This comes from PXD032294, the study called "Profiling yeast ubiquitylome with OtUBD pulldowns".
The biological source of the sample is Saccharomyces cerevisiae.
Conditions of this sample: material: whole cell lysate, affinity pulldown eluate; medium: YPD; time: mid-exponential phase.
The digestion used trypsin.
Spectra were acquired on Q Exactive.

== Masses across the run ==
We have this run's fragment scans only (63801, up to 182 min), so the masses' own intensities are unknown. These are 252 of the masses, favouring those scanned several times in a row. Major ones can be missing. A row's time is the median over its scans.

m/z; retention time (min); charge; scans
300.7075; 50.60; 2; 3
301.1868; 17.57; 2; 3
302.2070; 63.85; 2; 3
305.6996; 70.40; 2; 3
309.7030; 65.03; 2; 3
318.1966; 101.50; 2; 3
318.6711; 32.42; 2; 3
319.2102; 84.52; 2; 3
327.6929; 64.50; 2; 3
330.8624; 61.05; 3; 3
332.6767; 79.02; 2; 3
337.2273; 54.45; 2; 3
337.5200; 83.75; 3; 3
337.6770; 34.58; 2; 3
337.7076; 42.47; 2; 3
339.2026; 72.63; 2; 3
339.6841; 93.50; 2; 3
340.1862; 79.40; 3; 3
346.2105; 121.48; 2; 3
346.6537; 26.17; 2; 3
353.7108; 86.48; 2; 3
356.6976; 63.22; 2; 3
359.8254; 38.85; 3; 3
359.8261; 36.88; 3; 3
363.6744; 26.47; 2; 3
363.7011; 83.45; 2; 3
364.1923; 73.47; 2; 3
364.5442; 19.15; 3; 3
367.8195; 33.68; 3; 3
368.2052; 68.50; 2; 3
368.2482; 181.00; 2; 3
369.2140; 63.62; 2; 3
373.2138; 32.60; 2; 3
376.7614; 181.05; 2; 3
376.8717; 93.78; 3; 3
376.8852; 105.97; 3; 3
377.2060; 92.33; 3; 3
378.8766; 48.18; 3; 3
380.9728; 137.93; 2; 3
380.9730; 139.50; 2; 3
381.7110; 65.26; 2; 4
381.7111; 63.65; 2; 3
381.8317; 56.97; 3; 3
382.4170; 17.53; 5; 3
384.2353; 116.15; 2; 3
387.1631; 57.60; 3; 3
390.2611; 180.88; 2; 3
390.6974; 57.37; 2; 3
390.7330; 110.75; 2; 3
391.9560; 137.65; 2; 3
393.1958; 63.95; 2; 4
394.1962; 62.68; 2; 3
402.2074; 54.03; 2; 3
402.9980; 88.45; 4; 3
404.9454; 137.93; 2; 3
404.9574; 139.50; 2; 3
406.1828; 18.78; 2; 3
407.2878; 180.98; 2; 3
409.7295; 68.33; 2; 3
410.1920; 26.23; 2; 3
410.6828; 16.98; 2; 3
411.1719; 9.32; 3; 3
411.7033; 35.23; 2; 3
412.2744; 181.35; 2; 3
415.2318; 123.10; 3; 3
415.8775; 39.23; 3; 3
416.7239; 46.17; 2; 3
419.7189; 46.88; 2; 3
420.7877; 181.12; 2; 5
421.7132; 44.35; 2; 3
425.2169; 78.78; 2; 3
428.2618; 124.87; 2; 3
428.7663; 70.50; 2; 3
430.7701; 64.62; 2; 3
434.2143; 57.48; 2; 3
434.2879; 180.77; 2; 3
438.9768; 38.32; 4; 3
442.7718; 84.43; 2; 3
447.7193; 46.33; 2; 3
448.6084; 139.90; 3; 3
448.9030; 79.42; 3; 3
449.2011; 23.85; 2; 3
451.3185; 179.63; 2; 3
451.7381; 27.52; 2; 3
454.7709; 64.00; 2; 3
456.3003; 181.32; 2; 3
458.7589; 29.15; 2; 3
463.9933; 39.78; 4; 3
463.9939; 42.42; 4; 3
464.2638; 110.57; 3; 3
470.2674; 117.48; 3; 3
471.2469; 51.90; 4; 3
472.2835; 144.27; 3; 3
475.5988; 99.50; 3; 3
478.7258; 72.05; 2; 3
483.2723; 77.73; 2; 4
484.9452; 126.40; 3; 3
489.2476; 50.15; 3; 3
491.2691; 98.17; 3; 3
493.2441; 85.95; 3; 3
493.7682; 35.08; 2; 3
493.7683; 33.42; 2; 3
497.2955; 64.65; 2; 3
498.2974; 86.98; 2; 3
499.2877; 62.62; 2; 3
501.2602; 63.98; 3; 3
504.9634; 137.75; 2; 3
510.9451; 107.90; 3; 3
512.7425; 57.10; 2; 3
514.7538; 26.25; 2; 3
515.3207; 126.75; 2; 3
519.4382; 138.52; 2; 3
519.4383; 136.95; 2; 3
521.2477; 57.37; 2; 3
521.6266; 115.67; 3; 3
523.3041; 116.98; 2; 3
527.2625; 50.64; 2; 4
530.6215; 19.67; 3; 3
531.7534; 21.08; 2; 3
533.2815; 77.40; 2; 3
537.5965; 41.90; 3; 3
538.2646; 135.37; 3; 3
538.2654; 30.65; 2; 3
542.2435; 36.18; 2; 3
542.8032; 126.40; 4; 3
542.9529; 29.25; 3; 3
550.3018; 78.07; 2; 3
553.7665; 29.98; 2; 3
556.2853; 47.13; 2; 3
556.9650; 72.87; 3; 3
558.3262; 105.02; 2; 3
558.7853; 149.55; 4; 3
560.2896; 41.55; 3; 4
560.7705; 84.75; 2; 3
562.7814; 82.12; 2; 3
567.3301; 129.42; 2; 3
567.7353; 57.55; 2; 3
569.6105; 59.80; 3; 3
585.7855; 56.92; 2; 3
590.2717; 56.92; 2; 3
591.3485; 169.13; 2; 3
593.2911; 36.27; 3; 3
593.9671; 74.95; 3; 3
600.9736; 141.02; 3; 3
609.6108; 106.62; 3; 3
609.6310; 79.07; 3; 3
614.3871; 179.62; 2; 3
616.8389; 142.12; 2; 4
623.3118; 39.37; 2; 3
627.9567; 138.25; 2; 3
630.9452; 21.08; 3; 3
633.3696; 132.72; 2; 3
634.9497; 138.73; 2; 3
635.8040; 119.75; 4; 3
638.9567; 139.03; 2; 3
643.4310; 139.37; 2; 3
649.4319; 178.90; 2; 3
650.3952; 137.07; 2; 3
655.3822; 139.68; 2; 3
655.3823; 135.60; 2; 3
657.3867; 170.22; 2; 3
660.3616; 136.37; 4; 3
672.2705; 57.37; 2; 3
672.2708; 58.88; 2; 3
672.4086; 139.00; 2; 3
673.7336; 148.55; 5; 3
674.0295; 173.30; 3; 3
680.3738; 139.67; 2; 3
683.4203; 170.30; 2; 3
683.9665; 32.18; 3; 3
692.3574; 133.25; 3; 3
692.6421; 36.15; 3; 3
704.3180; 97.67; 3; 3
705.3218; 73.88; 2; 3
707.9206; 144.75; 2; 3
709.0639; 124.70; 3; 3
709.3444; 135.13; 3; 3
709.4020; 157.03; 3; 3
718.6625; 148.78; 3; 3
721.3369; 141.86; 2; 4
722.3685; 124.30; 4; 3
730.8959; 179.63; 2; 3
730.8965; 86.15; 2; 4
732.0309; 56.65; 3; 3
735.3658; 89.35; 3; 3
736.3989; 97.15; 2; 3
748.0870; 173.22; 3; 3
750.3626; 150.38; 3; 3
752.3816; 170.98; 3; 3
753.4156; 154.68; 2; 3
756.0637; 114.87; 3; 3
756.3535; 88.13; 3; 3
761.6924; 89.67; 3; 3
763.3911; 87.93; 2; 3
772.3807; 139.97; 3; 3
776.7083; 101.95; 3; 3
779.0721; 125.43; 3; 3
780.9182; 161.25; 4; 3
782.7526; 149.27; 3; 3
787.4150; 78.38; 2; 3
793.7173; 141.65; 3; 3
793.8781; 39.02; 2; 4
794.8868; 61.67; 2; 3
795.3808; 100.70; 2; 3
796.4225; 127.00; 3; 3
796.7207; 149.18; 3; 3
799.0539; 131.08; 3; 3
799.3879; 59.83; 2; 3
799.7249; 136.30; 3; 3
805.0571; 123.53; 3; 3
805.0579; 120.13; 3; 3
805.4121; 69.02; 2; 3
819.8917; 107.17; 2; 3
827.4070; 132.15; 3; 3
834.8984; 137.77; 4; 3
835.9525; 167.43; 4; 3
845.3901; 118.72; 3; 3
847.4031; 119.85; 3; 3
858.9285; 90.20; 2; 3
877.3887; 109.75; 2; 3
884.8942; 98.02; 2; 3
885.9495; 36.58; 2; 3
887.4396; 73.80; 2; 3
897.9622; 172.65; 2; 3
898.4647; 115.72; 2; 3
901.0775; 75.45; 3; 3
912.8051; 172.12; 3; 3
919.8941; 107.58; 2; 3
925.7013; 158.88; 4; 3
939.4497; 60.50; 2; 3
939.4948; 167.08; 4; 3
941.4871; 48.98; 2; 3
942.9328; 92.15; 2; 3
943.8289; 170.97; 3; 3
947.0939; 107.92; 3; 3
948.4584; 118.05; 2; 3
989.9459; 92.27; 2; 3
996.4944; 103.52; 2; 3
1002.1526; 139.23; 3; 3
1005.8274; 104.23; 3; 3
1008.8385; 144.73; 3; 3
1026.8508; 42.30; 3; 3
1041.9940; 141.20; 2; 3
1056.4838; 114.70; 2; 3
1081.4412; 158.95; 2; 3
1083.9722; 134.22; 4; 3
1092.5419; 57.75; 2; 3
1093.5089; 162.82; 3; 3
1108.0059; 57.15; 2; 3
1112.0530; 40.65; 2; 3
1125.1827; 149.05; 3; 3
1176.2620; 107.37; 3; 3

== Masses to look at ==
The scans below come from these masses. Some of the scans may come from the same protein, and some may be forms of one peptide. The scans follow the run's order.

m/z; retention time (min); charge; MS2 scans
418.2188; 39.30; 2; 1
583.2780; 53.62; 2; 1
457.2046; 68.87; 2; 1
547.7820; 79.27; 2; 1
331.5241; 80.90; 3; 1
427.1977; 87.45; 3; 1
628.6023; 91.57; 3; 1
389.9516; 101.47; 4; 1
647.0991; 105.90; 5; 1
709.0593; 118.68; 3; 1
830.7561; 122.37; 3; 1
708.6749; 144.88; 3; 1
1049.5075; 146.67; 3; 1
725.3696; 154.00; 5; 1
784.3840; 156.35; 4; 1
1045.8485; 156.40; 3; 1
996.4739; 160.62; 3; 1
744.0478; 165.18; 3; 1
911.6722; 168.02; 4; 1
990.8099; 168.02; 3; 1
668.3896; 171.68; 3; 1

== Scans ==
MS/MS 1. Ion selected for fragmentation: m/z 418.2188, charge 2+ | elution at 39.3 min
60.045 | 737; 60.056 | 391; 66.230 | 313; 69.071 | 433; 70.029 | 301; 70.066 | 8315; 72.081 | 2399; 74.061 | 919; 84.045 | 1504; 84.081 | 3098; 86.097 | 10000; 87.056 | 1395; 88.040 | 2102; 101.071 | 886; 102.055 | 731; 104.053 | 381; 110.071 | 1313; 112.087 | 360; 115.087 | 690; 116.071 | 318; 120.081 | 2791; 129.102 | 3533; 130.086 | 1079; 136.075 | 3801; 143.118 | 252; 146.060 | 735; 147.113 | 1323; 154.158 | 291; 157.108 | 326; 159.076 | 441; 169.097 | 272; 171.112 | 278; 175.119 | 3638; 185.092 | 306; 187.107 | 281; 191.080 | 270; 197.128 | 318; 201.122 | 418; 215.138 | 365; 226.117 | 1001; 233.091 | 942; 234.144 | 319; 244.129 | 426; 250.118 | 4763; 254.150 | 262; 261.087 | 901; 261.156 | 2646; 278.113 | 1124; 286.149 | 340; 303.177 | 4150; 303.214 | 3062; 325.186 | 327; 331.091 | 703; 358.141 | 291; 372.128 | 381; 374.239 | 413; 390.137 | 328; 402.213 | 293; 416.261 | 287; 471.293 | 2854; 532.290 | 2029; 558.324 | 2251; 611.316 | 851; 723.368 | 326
Assignments: 60.045: Imm-S; 70.066: Imm-P; 84.081: Imm-K-17; 86.097: Imm-L/I; 87.056: a1; 129.102: y1-18; 130.086: y1-17; 136.075: Imm-Y; 147.113: y1; 185.092: internal-SP; 244.129: y2-17; 250.118: a2; 261.087: b2-17; 261.156: y2; 278.113: b2; 325.186: internal-PIN; 374.239: y3; 471.293: y4; 558.324: y5
Hits:
1) NYSPINK | almost certain
Source protein: Protein PUN1 (PUN1, Q06991)

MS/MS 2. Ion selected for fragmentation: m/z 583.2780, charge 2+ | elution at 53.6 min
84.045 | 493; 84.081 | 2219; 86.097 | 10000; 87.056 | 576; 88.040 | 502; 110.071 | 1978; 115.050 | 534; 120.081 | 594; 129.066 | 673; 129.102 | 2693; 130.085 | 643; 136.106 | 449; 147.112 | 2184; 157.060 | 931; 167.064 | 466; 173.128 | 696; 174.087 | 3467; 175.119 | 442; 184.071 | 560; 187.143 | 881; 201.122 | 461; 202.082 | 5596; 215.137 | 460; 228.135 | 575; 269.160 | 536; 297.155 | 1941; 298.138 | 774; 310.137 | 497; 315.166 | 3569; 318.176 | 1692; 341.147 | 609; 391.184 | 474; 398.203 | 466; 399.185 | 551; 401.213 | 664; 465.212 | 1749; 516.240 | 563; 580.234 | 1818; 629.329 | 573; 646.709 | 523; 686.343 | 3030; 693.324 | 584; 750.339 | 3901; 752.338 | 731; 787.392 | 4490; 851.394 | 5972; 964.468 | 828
Assignments: 84.081: Imm-K-17; 86.097: Imm-L/I; 87.056: a1; 88.040: Imm-D; 115.050: internal-GG; 129.102: y1-18; 130.085: y1-17; 147.112: y1; 173.128: internal-SL-28; 174.087: a2; 184.071: b2-18; 187.143: internal-LT-28; 201.122: internal-SL; 202.082: b2; 215.137: internal-LT; 297.155: b3-18; 298.138: b3-17; 315.166: b3; 318.176: y4; 398.203: b4-18; 399.185: b4-17; 401.213: y5-64; 465.212: y5; 516.240: y6-64; 580.234: y6; 686.343: y8-64; 693.324: y7; 750.339: y8; 787.392: y9-64; 851.394: y9; 964.468: y10
Hits:
1) NSLTGLDM(ox)GGGK | almost certain
Source protein: NADP-specific glutamate dehydrogenase 1 (GDH1, P07262)

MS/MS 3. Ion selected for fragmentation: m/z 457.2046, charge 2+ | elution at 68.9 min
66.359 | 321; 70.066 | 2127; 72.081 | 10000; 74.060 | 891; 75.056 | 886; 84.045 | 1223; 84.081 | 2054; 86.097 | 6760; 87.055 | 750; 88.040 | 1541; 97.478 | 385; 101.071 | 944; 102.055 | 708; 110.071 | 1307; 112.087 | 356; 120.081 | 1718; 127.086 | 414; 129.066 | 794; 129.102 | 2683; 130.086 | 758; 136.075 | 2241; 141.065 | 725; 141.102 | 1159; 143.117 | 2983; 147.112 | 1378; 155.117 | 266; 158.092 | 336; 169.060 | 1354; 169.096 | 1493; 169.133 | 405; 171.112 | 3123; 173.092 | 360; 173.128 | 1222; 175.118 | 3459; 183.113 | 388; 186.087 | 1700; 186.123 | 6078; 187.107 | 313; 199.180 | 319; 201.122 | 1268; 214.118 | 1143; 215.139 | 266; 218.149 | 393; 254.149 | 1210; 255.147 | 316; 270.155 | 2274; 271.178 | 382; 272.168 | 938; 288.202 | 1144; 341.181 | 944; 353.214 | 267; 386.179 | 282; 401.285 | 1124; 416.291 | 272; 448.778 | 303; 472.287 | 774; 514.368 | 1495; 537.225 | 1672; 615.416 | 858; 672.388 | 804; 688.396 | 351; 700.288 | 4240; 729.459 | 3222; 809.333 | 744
Assignments: 72.081: Imm-V; 87.055: a1; 112.087: Imm-R-17; 136.075: Imm-Y; 158.092: y1-17; 175.118: y1; 186.123: a2; 214.118: b2; 537.225: y4; 700.288: y5
Hits:
1) NVYC(mmts)NVR | more likely than not
Source protein: NAD-capped RNA hydrolase NPY1 (NPY1, P53164), if the peptide is right

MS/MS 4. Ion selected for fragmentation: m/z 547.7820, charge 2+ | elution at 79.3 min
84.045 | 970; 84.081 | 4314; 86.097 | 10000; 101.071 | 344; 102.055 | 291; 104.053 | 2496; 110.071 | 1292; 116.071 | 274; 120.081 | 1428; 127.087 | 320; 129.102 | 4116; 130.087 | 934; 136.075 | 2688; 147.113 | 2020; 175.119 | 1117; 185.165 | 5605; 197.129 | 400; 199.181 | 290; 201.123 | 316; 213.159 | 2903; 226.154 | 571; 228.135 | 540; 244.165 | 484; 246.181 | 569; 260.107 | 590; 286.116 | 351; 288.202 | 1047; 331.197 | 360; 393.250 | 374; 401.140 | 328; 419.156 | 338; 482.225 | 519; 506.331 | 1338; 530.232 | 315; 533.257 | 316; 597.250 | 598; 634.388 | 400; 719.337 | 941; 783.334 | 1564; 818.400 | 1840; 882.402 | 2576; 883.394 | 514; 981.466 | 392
Assignments: 84.081: Imm-K-17; 86.097: Imm-L/I; 104.053: Imm-M; 129.102: y1-18; 130.087: y1-17; 147.113: y1; 185.165: a2; 213.159: b2; 482.225: y4; 533.257: y5-64; 597.250: y5; 719.337: y6-64; 783.334: y6; 818.400: y7-64; 882.402: y7; 981.466: y8
Hits:
1) IVVWDM(ox)STK | almost certain
Source protein: Protein MAK11 (MAK11, P20484)

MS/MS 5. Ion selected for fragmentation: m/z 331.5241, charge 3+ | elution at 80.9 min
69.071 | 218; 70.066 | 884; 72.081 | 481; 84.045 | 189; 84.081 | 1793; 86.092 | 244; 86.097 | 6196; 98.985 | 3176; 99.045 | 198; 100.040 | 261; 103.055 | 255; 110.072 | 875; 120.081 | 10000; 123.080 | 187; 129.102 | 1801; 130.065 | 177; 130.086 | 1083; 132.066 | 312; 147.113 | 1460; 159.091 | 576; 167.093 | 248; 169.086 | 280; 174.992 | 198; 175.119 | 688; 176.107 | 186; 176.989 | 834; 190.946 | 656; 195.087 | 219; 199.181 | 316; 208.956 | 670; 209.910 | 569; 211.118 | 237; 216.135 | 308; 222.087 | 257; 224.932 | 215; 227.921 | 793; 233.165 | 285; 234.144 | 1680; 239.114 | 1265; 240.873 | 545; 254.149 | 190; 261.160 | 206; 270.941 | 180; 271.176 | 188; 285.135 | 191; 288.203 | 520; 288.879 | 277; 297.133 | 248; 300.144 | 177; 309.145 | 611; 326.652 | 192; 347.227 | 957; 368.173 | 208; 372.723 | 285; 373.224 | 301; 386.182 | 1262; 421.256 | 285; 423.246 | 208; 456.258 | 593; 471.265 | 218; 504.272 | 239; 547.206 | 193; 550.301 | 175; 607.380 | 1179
Assignments: 84.081: Imm-K-17; 86.097: Imm-L/I; 110.072: Imm-H; 120.081: Imm-F; 129.102: y1-18; 130.086: y1-17; 147.113: y1; 211.118: internal-TH-28; 216.135: y2-18; 233.165: internal-FI-28; 234.144: y2; 239.114: internal-TH; 261.160: internal-FI; 285.135: internal-HF; 347.227: y3; 368.173: b3-18; 372.723: y6^2+; 386.182: b3; 423.246: y7^2+; 607.380: y5
Hits:
1) FTHFILSK | almost certain
Source protein: Putative oxidoreductase TDA3 (TDA3, P38758)

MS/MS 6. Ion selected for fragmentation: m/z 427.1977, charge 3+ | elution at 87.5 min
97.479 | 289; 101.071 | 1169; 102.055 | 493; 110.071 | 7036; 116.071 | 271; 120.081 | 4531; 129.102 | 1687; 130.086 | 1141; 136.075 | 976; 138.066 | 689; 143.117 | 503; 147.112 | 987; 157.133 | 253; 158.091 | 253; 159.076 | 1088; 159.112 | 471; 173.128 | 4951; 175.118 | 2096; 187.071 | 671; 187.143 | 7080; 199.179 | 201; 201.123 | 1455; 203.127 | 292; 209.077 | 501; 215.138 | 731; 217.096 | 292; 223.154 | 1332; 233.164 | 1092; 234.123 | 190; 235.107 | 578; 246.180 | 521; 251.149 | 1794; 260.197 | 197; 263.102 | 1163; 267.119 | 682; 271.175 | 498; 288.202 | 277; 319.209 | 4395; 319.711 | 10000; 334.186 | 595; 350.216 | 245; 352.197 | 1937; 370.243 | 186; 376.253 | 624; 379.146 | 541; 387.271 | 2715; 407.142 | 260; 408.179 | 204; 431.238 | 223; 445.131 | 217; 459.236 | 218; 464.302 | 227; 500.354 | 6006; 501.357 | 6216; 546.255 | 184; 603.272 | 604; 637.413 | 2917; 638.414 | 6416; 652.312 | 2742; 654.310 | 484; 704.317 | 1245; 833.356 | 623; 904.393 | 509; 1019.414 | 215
Assignments: 102.055: Imm-E; 110.071: Imm-H; 120.081: Imm-F; 129.102: y1-18; 130.086: y1-17; 147.112: y1; 233.164: a2; 260.197: y2; 408.179: y7-18^2+; 546.255: y4; 603.272: y5; 704.317: y6; 833.356: y7; 904.393: y8; 1019.414: y9
Hits:
1) IFDAETGHC(mmts)LK | almost certain
Source protein: COMPASS component SWD3 (SWD3, P38123)

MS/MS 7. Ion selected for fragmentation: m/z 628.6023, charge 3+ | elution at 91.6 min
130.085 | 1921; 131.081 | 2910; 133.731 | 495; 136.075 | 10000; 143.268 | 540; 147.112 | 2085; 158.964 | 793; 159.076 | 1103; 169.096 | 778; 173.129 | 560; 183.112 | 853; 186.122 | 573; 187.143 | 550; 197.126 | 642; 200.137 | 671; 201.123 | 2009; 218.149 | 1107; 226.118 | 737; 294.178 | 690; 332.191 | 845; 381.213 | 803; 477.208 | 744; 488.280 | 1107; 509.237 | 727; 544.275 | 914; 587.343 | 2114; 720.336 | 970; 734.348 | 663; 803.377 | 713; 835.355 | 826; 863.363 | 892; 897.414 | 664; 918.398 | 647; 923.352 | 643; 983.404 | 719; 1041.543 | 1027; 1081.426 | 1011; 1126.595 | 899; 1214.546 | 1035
Assignments: 130.085: y1-17; 131.081: a2; 136.075: Imm-Y; 147.112: y1; 159.076: b2; 200.137: y2-18; 201.123: y2-17; 218.149: y2; 381.213: y3; 544.275: y4; 803.377: y6; 835.355: b7; 863.363: y13^2+; 918.398: y7; 1081.426: b9
Hits:
1) SAFERDEMDMQYYAK | almost certain
Source protein: Suppressor of glycerol defect protein 1 (SGD1, Q06132)

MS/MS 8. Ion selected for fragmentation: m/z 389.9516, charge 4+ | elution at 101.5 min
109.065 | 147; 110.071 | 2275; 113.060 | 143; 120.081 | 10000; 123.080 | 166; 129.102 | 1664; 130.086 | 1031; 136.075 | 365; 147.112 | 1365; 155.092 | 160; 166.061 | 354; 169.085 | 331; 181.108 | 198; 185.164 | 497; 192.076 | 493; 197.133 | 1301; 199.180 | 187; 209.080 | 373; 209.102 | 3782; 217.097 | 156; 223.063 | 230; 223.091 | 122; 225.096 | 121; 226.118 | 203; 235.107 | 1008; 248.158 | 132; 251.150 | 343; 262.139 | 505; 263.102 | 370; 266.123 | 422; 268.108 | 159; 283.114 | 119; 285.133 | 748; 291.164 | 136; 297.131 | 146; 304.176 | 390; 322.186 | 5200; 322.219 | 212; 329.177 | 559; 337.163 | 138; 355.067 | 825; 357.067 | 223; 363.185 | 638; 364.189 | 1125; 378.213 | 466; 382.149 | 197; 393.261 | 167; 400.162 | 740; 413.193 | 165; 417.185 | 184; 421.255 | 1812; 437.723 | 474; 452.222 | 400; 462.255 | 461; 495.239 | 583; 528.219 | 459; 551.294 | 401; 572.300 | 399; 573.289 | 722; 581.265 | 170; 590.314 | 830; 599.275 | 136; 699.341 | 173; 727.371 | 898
Assignments: 110.071: Imm-H; 120.081: Imm-F; 129.102: y1-18; 130.086: y1-17; 147.112: y1; 181.108: a2; 209.102: b2; 235.107: internal-FD-28; 251.150: internal-HL; 262.139: y2; 263.102: internal-FD; 266.123: internal-HQ; 285.133: internal-FH; 304.176: b3-18; 322.186: b3; 363.185: y3; 364.189: y6^2+; 393.261: a4; 400.162: internal-DFH; 413.193: internal-FHQ; 421.255: b4; 437.723: y7^2+; 462.255: y4; 495.239: y8^2+; 528.219: internal-DFHQ; 572.300: y5-18; 573.289: y5-17; 590.314: y5; 727.371: y6
Hits:
1) AHLVFDFHQVTDK | almost certain
Source protein: Adenylosuccinate synthetase (ADE12, P80210)

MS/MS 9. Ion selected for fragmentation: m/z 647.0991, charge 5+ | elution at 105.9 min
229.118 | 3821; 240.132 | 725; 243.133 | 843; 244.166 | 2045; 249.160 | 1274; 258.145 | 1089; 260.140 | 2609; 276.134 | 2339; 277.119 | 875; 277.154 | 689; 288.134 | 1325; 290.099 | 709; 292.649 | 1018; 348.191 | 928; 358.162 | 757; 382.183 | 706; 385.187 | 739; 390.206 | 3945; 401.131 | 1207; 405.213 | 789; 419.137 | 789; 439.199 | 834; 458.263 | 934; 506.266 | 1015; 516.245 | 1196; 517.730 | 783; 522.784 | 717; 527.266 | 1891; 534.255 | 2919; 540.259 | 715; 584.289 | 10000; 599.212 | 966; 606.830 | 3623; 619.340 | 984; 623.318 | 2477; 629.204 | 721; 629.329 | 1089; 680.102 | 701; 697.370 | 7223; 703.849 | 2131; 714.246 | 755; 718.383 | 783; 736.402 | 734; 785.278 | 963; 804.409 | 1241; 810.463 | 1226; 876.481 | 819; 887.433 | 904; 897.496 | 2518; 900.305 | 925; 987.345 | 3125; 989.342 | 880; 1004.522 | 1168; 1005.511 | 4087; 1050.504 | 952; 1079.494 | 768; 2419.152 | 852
Assignments: 229.118: b2; 292.649: y5^2+; 348.191: internal-FSL; 358.162: b3; 390.206: y3; 522.784: y9^2+; 527.266: y4; 584.289: y5; 606.830: y11^2+; 697.370: y6; 810.463: y7; 897.496: y8
Hits:
1) VEENEKQEDDDDKEDISPAFSLLGHTNR via the M+1 peak | more likely than not
2) VEEN(deam)EKQEDDDDKEDISPAFSLLGHTNR | less likely
The extra dalton could be deamidation or an isotope peak.
Source protein: Protein MAK11 (MAK11, P20484)

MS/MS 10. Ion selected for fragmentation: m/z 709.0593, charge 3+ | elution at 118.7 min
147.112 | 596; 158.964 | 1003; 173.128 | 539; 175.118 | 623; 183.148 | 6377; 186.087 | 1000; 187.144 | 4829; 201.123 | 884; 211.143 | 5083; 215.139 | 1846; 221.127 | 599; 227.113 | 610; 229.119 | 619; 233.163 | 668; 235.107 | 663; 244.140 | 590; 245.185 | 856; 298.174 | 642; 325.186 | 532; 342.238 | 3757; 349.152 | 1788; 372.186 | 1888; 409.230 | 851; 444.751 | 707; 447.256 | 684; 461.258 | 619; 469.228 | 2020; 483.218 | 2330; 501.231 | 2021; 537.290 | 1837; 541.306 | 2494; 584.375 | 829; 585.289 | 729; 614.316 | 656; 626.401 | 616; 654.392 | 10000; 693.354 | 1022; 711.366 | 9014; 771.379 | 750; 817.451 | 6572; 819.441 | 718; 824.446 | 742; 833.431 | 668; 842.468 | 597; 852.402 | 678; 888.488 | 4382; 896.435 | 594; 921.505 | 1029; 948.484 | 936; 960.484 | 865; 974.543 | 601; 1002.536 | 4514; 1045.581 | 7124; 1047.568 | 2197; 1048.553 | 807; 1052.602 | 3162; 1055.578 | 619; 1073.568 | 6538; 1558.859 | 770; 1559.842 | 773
Assignments: 173.128: internal-TV-28; 183.148: internal-PI-28; 186.087: internal-AN; 201.123: internal-TV; 211.143: internal-PI; 227.113: b2-17; 235.107: internal-YA; 244.140: b2; 245.185: y2; 298.174: internal-PTV; 342.238: y3; 349.152: internal-YAN; 372.186: internal-EK(gg); 409.230: b7^2+; 444.751: b8^2+; 447.256: internal-VIYA; 469.228: internal-PIEE; 483.218: internal-EEK(gg)-18; 501.231: internal-EEK(gg); 537.290: b10^2+; 541.306: b5; 584.375: y4; 614.316: internal-IEEK(gg); 626.401: a6; 654.392: b6; 711.366: internal-PIEEK(gg); 817.451: b7; 824.446: y6-18; 842.468: y6; 888.488: b8; 974.543: a9; 1002.536: b9; 1045.581: a10; 1052.602: y8; 1073.568: b10
Hits:
1) SRPTVIYANAPIEEK(gg)PLI | highly likely
Source protein: Protein PUN1 (PUN1, Q06991)

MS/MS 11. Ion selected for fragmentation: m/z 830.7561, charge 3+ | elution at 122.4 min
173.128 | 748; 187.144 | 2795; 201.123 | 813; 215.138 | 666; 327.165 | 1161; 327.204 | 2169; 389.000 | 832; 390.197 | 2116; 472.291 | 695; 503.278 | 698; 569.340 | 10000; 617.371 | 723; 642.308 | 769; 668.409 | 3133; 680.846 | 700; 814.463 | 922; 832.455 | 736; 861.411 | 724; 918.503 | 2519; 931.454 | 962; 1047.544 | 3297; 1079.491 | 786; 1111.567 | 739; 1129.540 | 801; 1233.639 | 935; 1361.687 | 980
Assignments: 173.128: internal-SL-28; 201.123: internal-SL; 327.165: internal-PTQ; 472.291: y4; 569.340: y5; 642.308: internal-PTQSVE; 668.409: y6; 918.503: y8; 931.454: b8; 1047.544: y9; 1129.540: b10; 1233.639: y11; 1361.687: y12
Hits:
1) EKENPYVAPTQSVESYVPPSLR | highly likely
Source protein: Suppressor of glycerol defect protein 1 (SGD1, Q06132)

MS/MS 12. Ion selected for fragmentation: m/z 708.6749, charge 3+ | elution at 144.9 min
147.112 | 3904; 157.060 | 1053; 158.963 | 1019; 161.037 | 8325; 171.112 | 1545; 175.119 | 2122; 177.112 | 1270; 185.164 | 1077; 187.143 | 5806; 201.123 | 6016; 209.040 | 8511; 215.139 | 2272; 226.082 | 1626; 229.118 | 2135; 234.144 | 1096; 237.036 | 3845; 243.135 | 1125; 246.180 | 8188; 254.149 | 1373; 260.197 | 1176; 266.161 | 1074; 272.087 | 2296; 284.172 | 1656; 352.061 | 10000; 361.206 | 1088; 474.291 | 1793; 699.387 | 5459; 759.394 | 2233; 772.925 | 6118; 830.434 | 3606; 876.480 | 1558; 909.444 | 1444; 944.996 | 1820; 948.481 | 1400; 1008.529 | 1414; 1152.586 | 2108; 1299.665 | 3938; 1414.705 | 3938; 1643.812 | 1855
Assignments: 147.112: y1; 201.123: internal-DL-28; 209.040: a2; 229.118: internal-DL; 237.036: b2; 246.180: y2; 352.061: b3; 361.206: y3; 474.291: y4; 699.387: y12^2+; 772.925: y13^2+; 830.434: y14^2+
Hits:
1) SC(mmts)DLDFPLRENTNVLDVK | almost certain
Source protein: Nucleoporin NUP84 (NUP84, P52891)

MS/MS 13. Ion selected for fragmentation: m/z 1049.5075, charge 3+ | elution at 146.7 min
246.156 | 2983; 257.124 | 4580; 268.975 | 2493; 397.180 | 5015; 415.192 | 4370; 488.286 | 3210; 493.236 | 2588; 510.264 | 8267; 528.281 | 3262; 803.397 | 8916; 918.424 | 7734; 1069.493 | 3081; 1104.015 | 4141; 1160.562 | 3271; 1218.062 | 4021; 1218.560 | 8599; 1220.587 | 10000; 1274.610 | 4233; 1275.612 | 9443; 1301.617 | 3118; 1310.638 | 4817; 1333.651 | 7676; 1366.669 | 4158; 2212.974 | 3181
Assignments: 246.156: y2; 257.124: internal-AGQ; 397.180: b5-18; 415.192: b5; 488.286: y4; 510.264: b6-18; 528.281: b6; 803.397: y6; 918.424: y7; 1104.015: y20^2+; 1160.562: y21^2+; 1218.062: y22^2+; 1218.560: y22^2+ M+1; 1220.587: y10; 1274.610: y23^2+; 1301.617: y24-17^2+; 1333.651: y11; 1366.669: y25^2+
Hits:
1) SAAGQLALDLANSGDESNVISSKDWELEAR | highly likely
Source protein: Nucleoporin NUP84 (NUP84, P52891)

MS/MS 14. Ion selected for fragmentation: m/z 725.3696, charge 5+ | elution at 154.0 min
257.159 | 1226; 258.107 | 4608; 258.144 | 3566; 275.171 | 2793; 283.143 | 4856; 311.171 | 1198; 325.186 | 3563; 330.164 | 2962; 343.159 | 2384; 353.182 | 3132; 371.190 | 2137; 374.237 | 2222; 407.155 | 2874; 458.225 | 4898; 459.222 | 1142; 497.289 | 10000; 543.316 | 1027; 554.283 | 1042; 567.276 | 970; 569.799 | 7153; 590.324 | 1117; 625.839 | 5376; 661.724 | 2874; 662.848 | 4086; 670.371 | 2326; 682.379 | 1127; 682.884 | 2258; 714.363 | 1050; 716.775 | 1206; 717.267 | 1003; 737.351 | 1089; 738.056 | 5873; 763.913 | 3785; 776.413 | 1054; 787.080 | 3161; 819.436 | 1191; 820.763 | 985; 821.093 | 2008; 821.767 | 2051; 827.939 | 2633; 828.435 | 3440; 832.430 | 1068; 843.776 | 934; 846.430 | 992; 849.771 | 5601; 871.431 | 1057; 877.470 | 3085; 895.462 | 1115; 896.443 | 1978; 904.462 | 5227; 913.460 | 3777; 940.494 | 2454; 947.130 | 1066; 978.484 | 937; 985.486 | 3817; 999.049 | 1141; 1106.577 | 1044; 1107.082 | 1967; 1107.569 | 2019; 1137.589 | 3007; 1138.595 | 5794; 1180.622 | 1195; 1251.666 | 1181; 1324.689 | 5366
Assignments: 257.159: y2-18; 258.144: y2-17; 275.171: y2; 330.164: b3; 343.159: internal-VNE; 353.182: internal-LEQ-18; 371.190: internal-LEQ; 374.237: y3; 407.155: internal-NEY; 458.225: b4; 459.222: internal-SENK; 554.283: b5-17; 590.324: y10^2+; 625.839: y11^2+; 670.371: b6; 682.379: y12^2+; 738.056: y19^3+; 763.913: y13^2+; 787.080: y20^3+; 819.436: y14-17^2+; 820.763: y21^3+; 821.093: y21^3+ M+1; 827.939: y14^2+; 828.435: y14^2+ M+1; 849.771: y22^3+; 877.470: y15^2+; 895.462: y7; 896.443: b8-17; 913.460: b8; 947.130: y24^3+; 1106.577: y19^2+; 1107.082: y19^2+ M+1
Hits:
1) SLEQIVNEYSTFSENKVQYIAGARPWTHVQK | almost certain
Source protein: NADP-specific glutamate dehydrogenase 1 (GDH1, P07262)

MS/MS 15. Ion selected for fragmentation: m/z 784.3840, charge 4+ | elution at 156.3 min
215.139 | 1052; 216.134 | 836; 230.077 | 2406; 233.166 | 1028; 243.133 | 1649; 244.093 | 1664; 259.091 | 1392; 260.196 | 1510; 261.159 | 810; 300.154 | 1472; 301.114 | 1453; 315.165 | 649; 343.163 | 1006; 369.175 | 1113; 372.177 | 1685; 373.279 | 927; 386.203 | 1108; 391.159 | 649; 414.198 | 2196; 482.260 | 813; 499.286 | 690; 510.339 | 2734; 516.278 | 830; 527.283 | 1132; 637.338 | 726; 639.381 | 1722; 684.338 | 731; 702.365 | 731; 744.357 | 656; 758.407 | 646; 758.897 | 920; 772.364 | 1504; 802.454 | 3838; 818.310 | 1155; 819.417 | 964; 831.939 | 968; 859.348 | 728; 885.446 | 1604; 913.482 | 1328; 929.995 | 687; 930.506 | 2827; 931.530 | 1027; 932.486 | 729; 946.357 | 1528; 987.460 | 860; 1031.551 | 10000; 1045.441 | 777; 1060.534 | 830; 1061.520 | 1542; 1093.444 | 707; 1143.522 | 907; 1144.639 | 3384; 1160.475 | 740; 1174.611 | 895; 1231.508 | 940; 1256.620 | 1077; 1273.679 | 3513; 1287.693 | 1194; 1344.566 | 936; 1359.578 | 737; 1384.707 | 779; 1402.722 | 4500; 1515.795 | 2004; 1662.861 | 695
Assignments: 215.139: internal-IT; 216.134: internal-SK; 230.077: internal-DN; 233.166: internal-FL-28; 243.133: internal-LE; 244.093: internal-EN; 259.091: internal-EE; 260.196: y2; 261.159: internal-FL; 300.154: b3; 301.114: internal-ADN; 315.165: internal-NIS; 343.163: internal-DNI; 372.177: internal-LEE; 373.279: y3; 386.203: a4; 391.159: internal-DQF; 414.198: b4; 499.286: a5; 510.339: y4; 516.278: y8^2+; 527.283: b5; 637.338: y10^2+; 639.381: y5; 758.407: y12^2+; 802.454: y6; 831.939: y13^2+; 913.482: y7-17; 930.506: y7; 1031.551: y8; 1144.639: y9; 1273.679: y10; 1384.707: y11-18; 1402.722: y11; 1515.795: y12; 1662.861: y13
Hits:
1) IADNISKDENEDQFLEEITQYEHLIK | almost certain
Source protein: Nucleoporin NUP84 (NUP84, P52891)

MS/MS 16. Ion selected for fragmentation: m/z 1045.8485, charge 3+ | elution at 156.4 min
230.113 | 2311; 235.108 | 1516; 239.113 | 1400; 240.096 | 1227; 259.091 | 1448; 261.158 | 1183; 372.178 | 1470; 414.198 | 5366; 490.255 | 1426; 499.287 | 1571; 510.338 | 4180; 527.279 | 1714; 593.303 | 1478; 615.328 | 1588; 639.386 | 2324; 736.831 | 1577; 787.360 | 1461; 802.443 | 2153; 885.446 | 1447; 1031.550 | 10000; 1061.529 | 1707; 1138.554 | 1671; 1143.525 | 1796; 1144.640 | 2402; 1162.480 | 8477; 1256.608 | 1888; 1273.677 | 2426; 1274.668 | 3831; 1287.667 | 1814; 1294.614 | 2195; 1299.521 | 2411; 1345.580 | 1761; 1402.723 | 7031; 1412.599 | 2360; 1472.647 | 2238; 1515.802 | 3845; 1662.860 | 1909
Assignments: 230.113: internal-TQ; 259.091: internal-EE; 261.158: internal-FL; 372.178: internal-LEE; 414.198: b4; 499.287: a5; 510.338: y4; 527.279: b5; 639.386: y5; 736.831: b13^2+; 802.443: y6; 1031.550: y8; 1144.640: y9; 1273.677: y10; 1402.723: y11; 1472.647: b13; 1515.802: y12; 1662.860: y13
Hits:
1) IADNISKDENEDQFLEEITQYEHLIK via the M+1 peak | highly likely
Source protein: Nucleoporin NUP84 (NUP84, P52891)

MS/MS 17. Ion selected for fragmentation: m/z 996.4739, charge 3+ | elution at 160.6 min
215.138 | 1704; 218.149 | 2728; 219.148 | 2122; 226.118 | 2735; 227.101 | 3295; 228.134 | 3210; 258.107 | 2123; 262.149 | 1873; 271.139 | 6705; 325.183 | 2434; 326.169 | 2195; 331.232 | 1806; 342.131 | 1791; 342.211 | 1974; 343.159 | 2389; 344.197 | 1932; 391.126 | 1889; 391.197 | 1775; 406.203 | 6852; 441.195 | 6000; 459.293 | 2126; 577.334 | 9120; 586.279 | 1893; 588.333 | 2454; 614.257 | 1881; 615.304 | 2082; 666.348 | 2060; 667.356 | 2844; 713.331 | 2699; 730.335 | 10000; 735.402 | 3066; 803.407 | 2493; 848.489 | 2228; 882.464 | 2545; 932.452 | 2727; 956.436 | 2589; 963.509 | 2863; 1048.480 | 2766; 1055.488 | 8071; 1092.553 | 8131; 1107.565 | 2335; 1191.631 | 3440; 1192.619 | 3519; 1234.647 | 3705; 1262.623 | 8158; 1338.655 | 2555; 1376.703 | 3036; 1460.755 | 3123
Assignments: 218.149: y2; 331.232: y3; 342.131: internal-DPE; 343.159: internal-ENV; 391.126: internal-NEM(ox); 441.195: internal-VDPE; 459.293: y4; 588.333: y5; 615.304: b6; 730.335: b7; 735.402: y6; 848.489: y7; 956.436: b9; 963.509: y8; 1092.553: y9; 1191.631: y10; 1338.655: y11
Hits:
1) SKGENVDPEIATYNEM(ox)VEDLFEQLAK via the M+2 peak | almost certain
Source protein: Hsp90 co-chaperone Cdc37 (CDC37, P06101)

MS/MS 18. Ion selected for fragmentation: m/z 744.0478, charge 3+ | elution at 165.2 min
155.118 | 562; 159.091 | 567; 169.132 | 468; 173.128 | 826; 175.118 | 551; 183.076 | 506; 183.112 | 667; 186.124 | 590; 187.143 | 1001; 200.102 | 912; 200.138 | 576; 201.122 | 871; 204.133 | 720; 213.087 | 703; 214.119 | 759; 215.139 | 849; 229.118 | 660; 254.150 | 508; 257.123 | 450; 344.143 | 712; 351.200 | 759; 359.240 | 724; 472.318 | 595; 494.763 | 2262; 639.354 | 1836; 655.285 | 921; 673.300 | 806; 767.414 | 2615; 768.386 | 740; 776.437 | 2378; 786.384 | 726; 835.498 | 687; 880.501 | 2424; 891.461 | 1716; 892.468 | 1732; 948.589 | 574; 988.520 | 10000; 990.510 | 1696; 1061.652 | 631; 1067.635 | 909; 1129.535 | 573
Assignments: 159.091: Imm-W; 173.128: a2; 175.118: y1; 183.112: b2-18; 201.122: b2; 213.087: internal-PD; 229.118: internal-DL; 344.143: internal-DDL; 359.240: y3; 472.318: y4; 494.763: y8^2+; 655.285: b6-18; 673.300: b6; 768.386: b7-18; 776.437: y6; 786.384: b7; 891.461: y7; 892.468: y7 M+1; 988.520: y8; 1129.535: b10
Hits:
1) ISIEDDLLDDIPDW(kyn)NIIAR | highly likely
Source protein: Suppressor of glycerol defect protein 1 (SGD1, Q06132)

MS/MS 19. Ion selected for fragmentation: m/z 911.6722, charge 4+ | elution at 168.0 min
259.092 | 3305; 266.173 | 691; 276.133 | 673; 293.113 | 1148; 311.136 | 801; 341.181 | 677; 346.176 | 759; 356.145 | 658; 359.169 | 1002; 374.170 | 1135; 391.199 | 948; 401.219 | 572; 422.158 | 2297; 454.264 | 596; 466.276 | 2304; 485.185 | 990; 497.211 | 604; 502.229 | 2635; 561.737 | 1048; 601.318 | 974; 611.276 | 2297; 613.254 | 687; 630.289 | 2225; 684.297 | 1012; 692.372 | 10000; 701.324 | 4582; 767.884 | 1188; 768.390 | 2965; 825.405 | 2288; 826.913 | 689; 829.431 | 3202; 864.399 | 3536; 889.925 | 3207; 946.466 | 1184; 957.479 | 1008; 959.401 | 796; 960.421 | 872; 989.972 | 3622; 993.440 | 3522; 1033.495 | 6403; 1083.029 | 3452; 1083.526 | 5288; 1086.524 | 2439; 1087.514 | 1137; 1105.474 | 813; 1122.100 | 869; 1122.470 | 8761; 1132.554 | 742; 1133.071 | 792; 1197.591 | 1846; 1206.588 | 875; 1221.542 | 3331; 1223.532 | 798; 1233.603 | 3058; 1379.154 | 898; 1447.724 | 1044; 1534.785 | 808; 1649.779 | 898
Assignments: 259.092: b2; 276.133: internal-FQ; 293.113: internal-YE; 356.145: b3; 374.170: internal-PEF; 422.158: internal-YEE; 466.276: y3; 485.185: b4; 502.229: internal-PEFQ; 630.289: internal-PEFQQ; 692.372: y5; 701.324: internal-PEFQQA; 767.884: y12^2+; 825.405: y13^2+; 829.431: y6; 889.925: y14^2+; 946.466: y15^2+; 957.479: y7; 959.401: b8; 989.972: y16^2+; 1033.495: y17^2+; 1083.029: y18^2+; 1083.526: y18^2+ M+1; 1086.524: y8; 1122.470: b9; 1132.554: y19^2+; 1233.603: y9; 1447.724: y11; 1534.785: y12; 1649.779: y13
Hits:
1) (ac)-SEPEFQQAYEEVVSSLEDSTLFEQHPEYRK | almost certain
Source protein: NADP-specific glutamate dehydrogenase 1 (GDH1, P07262)

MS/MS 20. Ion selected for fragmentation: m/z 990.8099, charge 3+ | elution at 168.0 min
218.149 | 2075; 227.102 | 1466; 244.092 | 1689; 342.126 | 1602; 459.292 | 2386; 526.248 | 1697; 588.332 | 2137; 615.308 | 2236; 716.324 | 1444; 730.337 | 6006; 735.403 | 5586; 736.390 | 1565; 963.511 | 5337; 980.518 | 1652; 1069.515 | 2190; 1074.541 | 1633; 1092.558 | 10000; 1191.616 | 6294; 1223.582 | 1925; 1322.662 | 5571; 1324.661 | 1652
Assignments: 218.149: y2; 227.102: internal-PE; 244.092: internal-EN; 342.126: internal-DPE; 459.292: y4; 526.248: b10-18^2+; 588.332: y5; 615.308: b6; 730.337: b7; 735.403: y6; 963.511: y8; 1069.515: b10; 1074.541: y9-18; 1092.558: y9; 1191.616: y10; 1223.582: b12-18; 1322.662: y11
Hits:
1) SKGENVDPEIATYNEMVEDLFEQLAK via the M+1 peak | highly likely
Source protein: Hsp90 co-chaperone Cdc37 (CDC37, P06101)

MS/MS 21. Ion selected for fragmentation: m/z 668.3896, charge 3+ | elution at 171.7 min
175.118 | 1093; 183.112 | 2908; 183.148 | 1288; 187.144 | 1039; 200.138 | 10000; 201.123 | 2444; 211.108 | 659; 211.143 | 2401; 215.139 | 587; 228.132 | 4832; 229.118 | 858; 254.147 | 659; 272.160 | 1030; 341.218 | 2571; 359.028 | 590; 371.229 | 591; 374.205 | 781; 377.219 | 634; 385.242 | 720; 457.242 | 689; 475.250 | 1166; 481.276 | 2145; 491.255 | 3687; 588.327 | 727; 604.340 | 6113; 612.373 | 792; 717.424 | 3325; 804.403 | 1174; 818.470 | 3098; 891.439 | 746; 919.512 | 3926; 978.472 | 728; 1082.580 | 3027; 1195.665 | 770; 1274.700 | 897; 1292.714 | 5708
Assignments: 175.118: y1; 183.112: internal-LS-18; 183.148: internal-PL-28; 187.144: internal-TL-28; 200.138: a2; 201.123: internal-LS; 211.108: b2-17; 211.143: internal-PL; 215.139: internal-TL; 228.132: b2; 254.147: internal-LSA-18; 272.160: internal-LSA; 341.218: b3; 371.229: internal-SAIV; 374.205: internal-PLY; 385.242: internal-ILSA; 475.250: internal-PLYT; 481.276: b5-18; 491.255: y4; 604.340: y5; 612.373: b6; 717.424: y6; 818.470: y7; 919.512: y8; 1082.580: y9; 1195.665: y10; 1274.700: y11-18; 1292.714: y11
Hits:
1) NILSAIVPLYTTLLNTTR | almost certain
Source protein: NAD-capped RNA hydrolase NPY1 (NPY1, P53164)

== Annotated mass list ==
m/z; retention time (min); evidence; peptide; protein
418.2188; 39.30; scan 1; NYSPINK; PUN1
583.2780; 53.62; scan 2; NSLTGLDM(ox)GGGK; GDH1
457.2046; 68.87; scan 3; NVYC(mmts)NVR (uncertain); NPY1, if the peptide is right
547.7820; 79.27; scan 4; IVVWDM(ox)STK; MAK11
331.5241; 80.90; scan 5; FTHFILSK; TDA3
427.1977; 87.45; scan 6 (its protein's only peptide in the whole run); IFDAETGHC(mmts)LK; SWD3 (rests on one peptide)
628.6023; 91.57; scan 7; SAFERDEMDMQYYAK; SGD1
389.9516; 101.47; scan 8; AHLVFDFHQVTDK; ADE12
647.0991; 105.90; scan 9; VEENEKQEDDDDKEDISPAFSLLGHTNR via the M+1 peak (uncertain); MAK11
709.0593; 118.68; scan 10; SRPTVIYANAPIEEK(gg)PLI; PUN1
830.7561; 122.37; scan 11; EKENPYVAPTQSVESYVPPSLR; SGD1
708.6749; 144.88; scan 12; SC(mmts)DLDFPLRENTNVLDVK; NUP84
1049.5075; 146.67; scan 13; SAAGQLALDLANSGDESNVISSKDWELEAR; NUP84
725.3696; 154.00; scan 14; SLEQIVNEYSTFSENKVQYIAGARPWTHVQK; GDH1
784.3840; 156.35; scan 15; IADNISKDENEDQFLEEITQYEHLIK; NUP84
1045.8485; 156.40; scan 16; IADNISKDENEDQFLEEITQYEHLIK via the M+1 peak; NUP84
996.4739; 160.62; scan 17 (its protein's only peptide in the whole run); SKGENVDPEIATYNEM(ox)VEDLFEQLAK via the M+2 peak; CDC37 (rests on one peptide)
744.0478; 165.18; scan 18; ISIEDDLLDDIPDW(kyn)NIIAR; SGD1
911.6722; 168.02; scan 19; (ac)-SEPEFQQAYEEVVSSLEDSTLFEQHPEYRK; GDH1
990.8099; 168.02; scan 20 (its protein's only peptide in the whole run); SKGENVDPEIATYNEMVEDLFEQLAK via the M+1 peak; CDC37 (rests on one peptide)
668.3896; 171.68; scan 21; NILSAIVPLYTTLLNTTR; NPY1

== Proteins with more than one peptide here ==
- Scans 1 and 10: 2 peptides of Protein PUN1 (PUN1, Q06991). These scans cover residues 31-37 and 246-263 of its 263 residues.
- Scans 2, 14 and 19: 3 peptides of NADP-specific glutamate dehydrogenase 1 (GDH1, P07262). These scans cover residues 2-31, 99-110 and 276-306 of its 454 residues.
- Scans 4 and 9: 2 peptides of Protein MAK11 (MAK11, P20484). These scans cover residues 275-302 and 326-334 of its 414 residues.
- Scans 7, 11 and 18: 3 peptides of Suppressor of glycerol defect protein 1 (SGD1, Q06132). These scans cover residues 188-202, 298-319 and 619-637 of its 899 residues.
- Scans 12, 13, 15 and 16: 3 peptides of Nucleoporin NUP84 (NUP84, P52891). These scans cover residues 44-73, 155-172 and 567-592 of its 726 residues.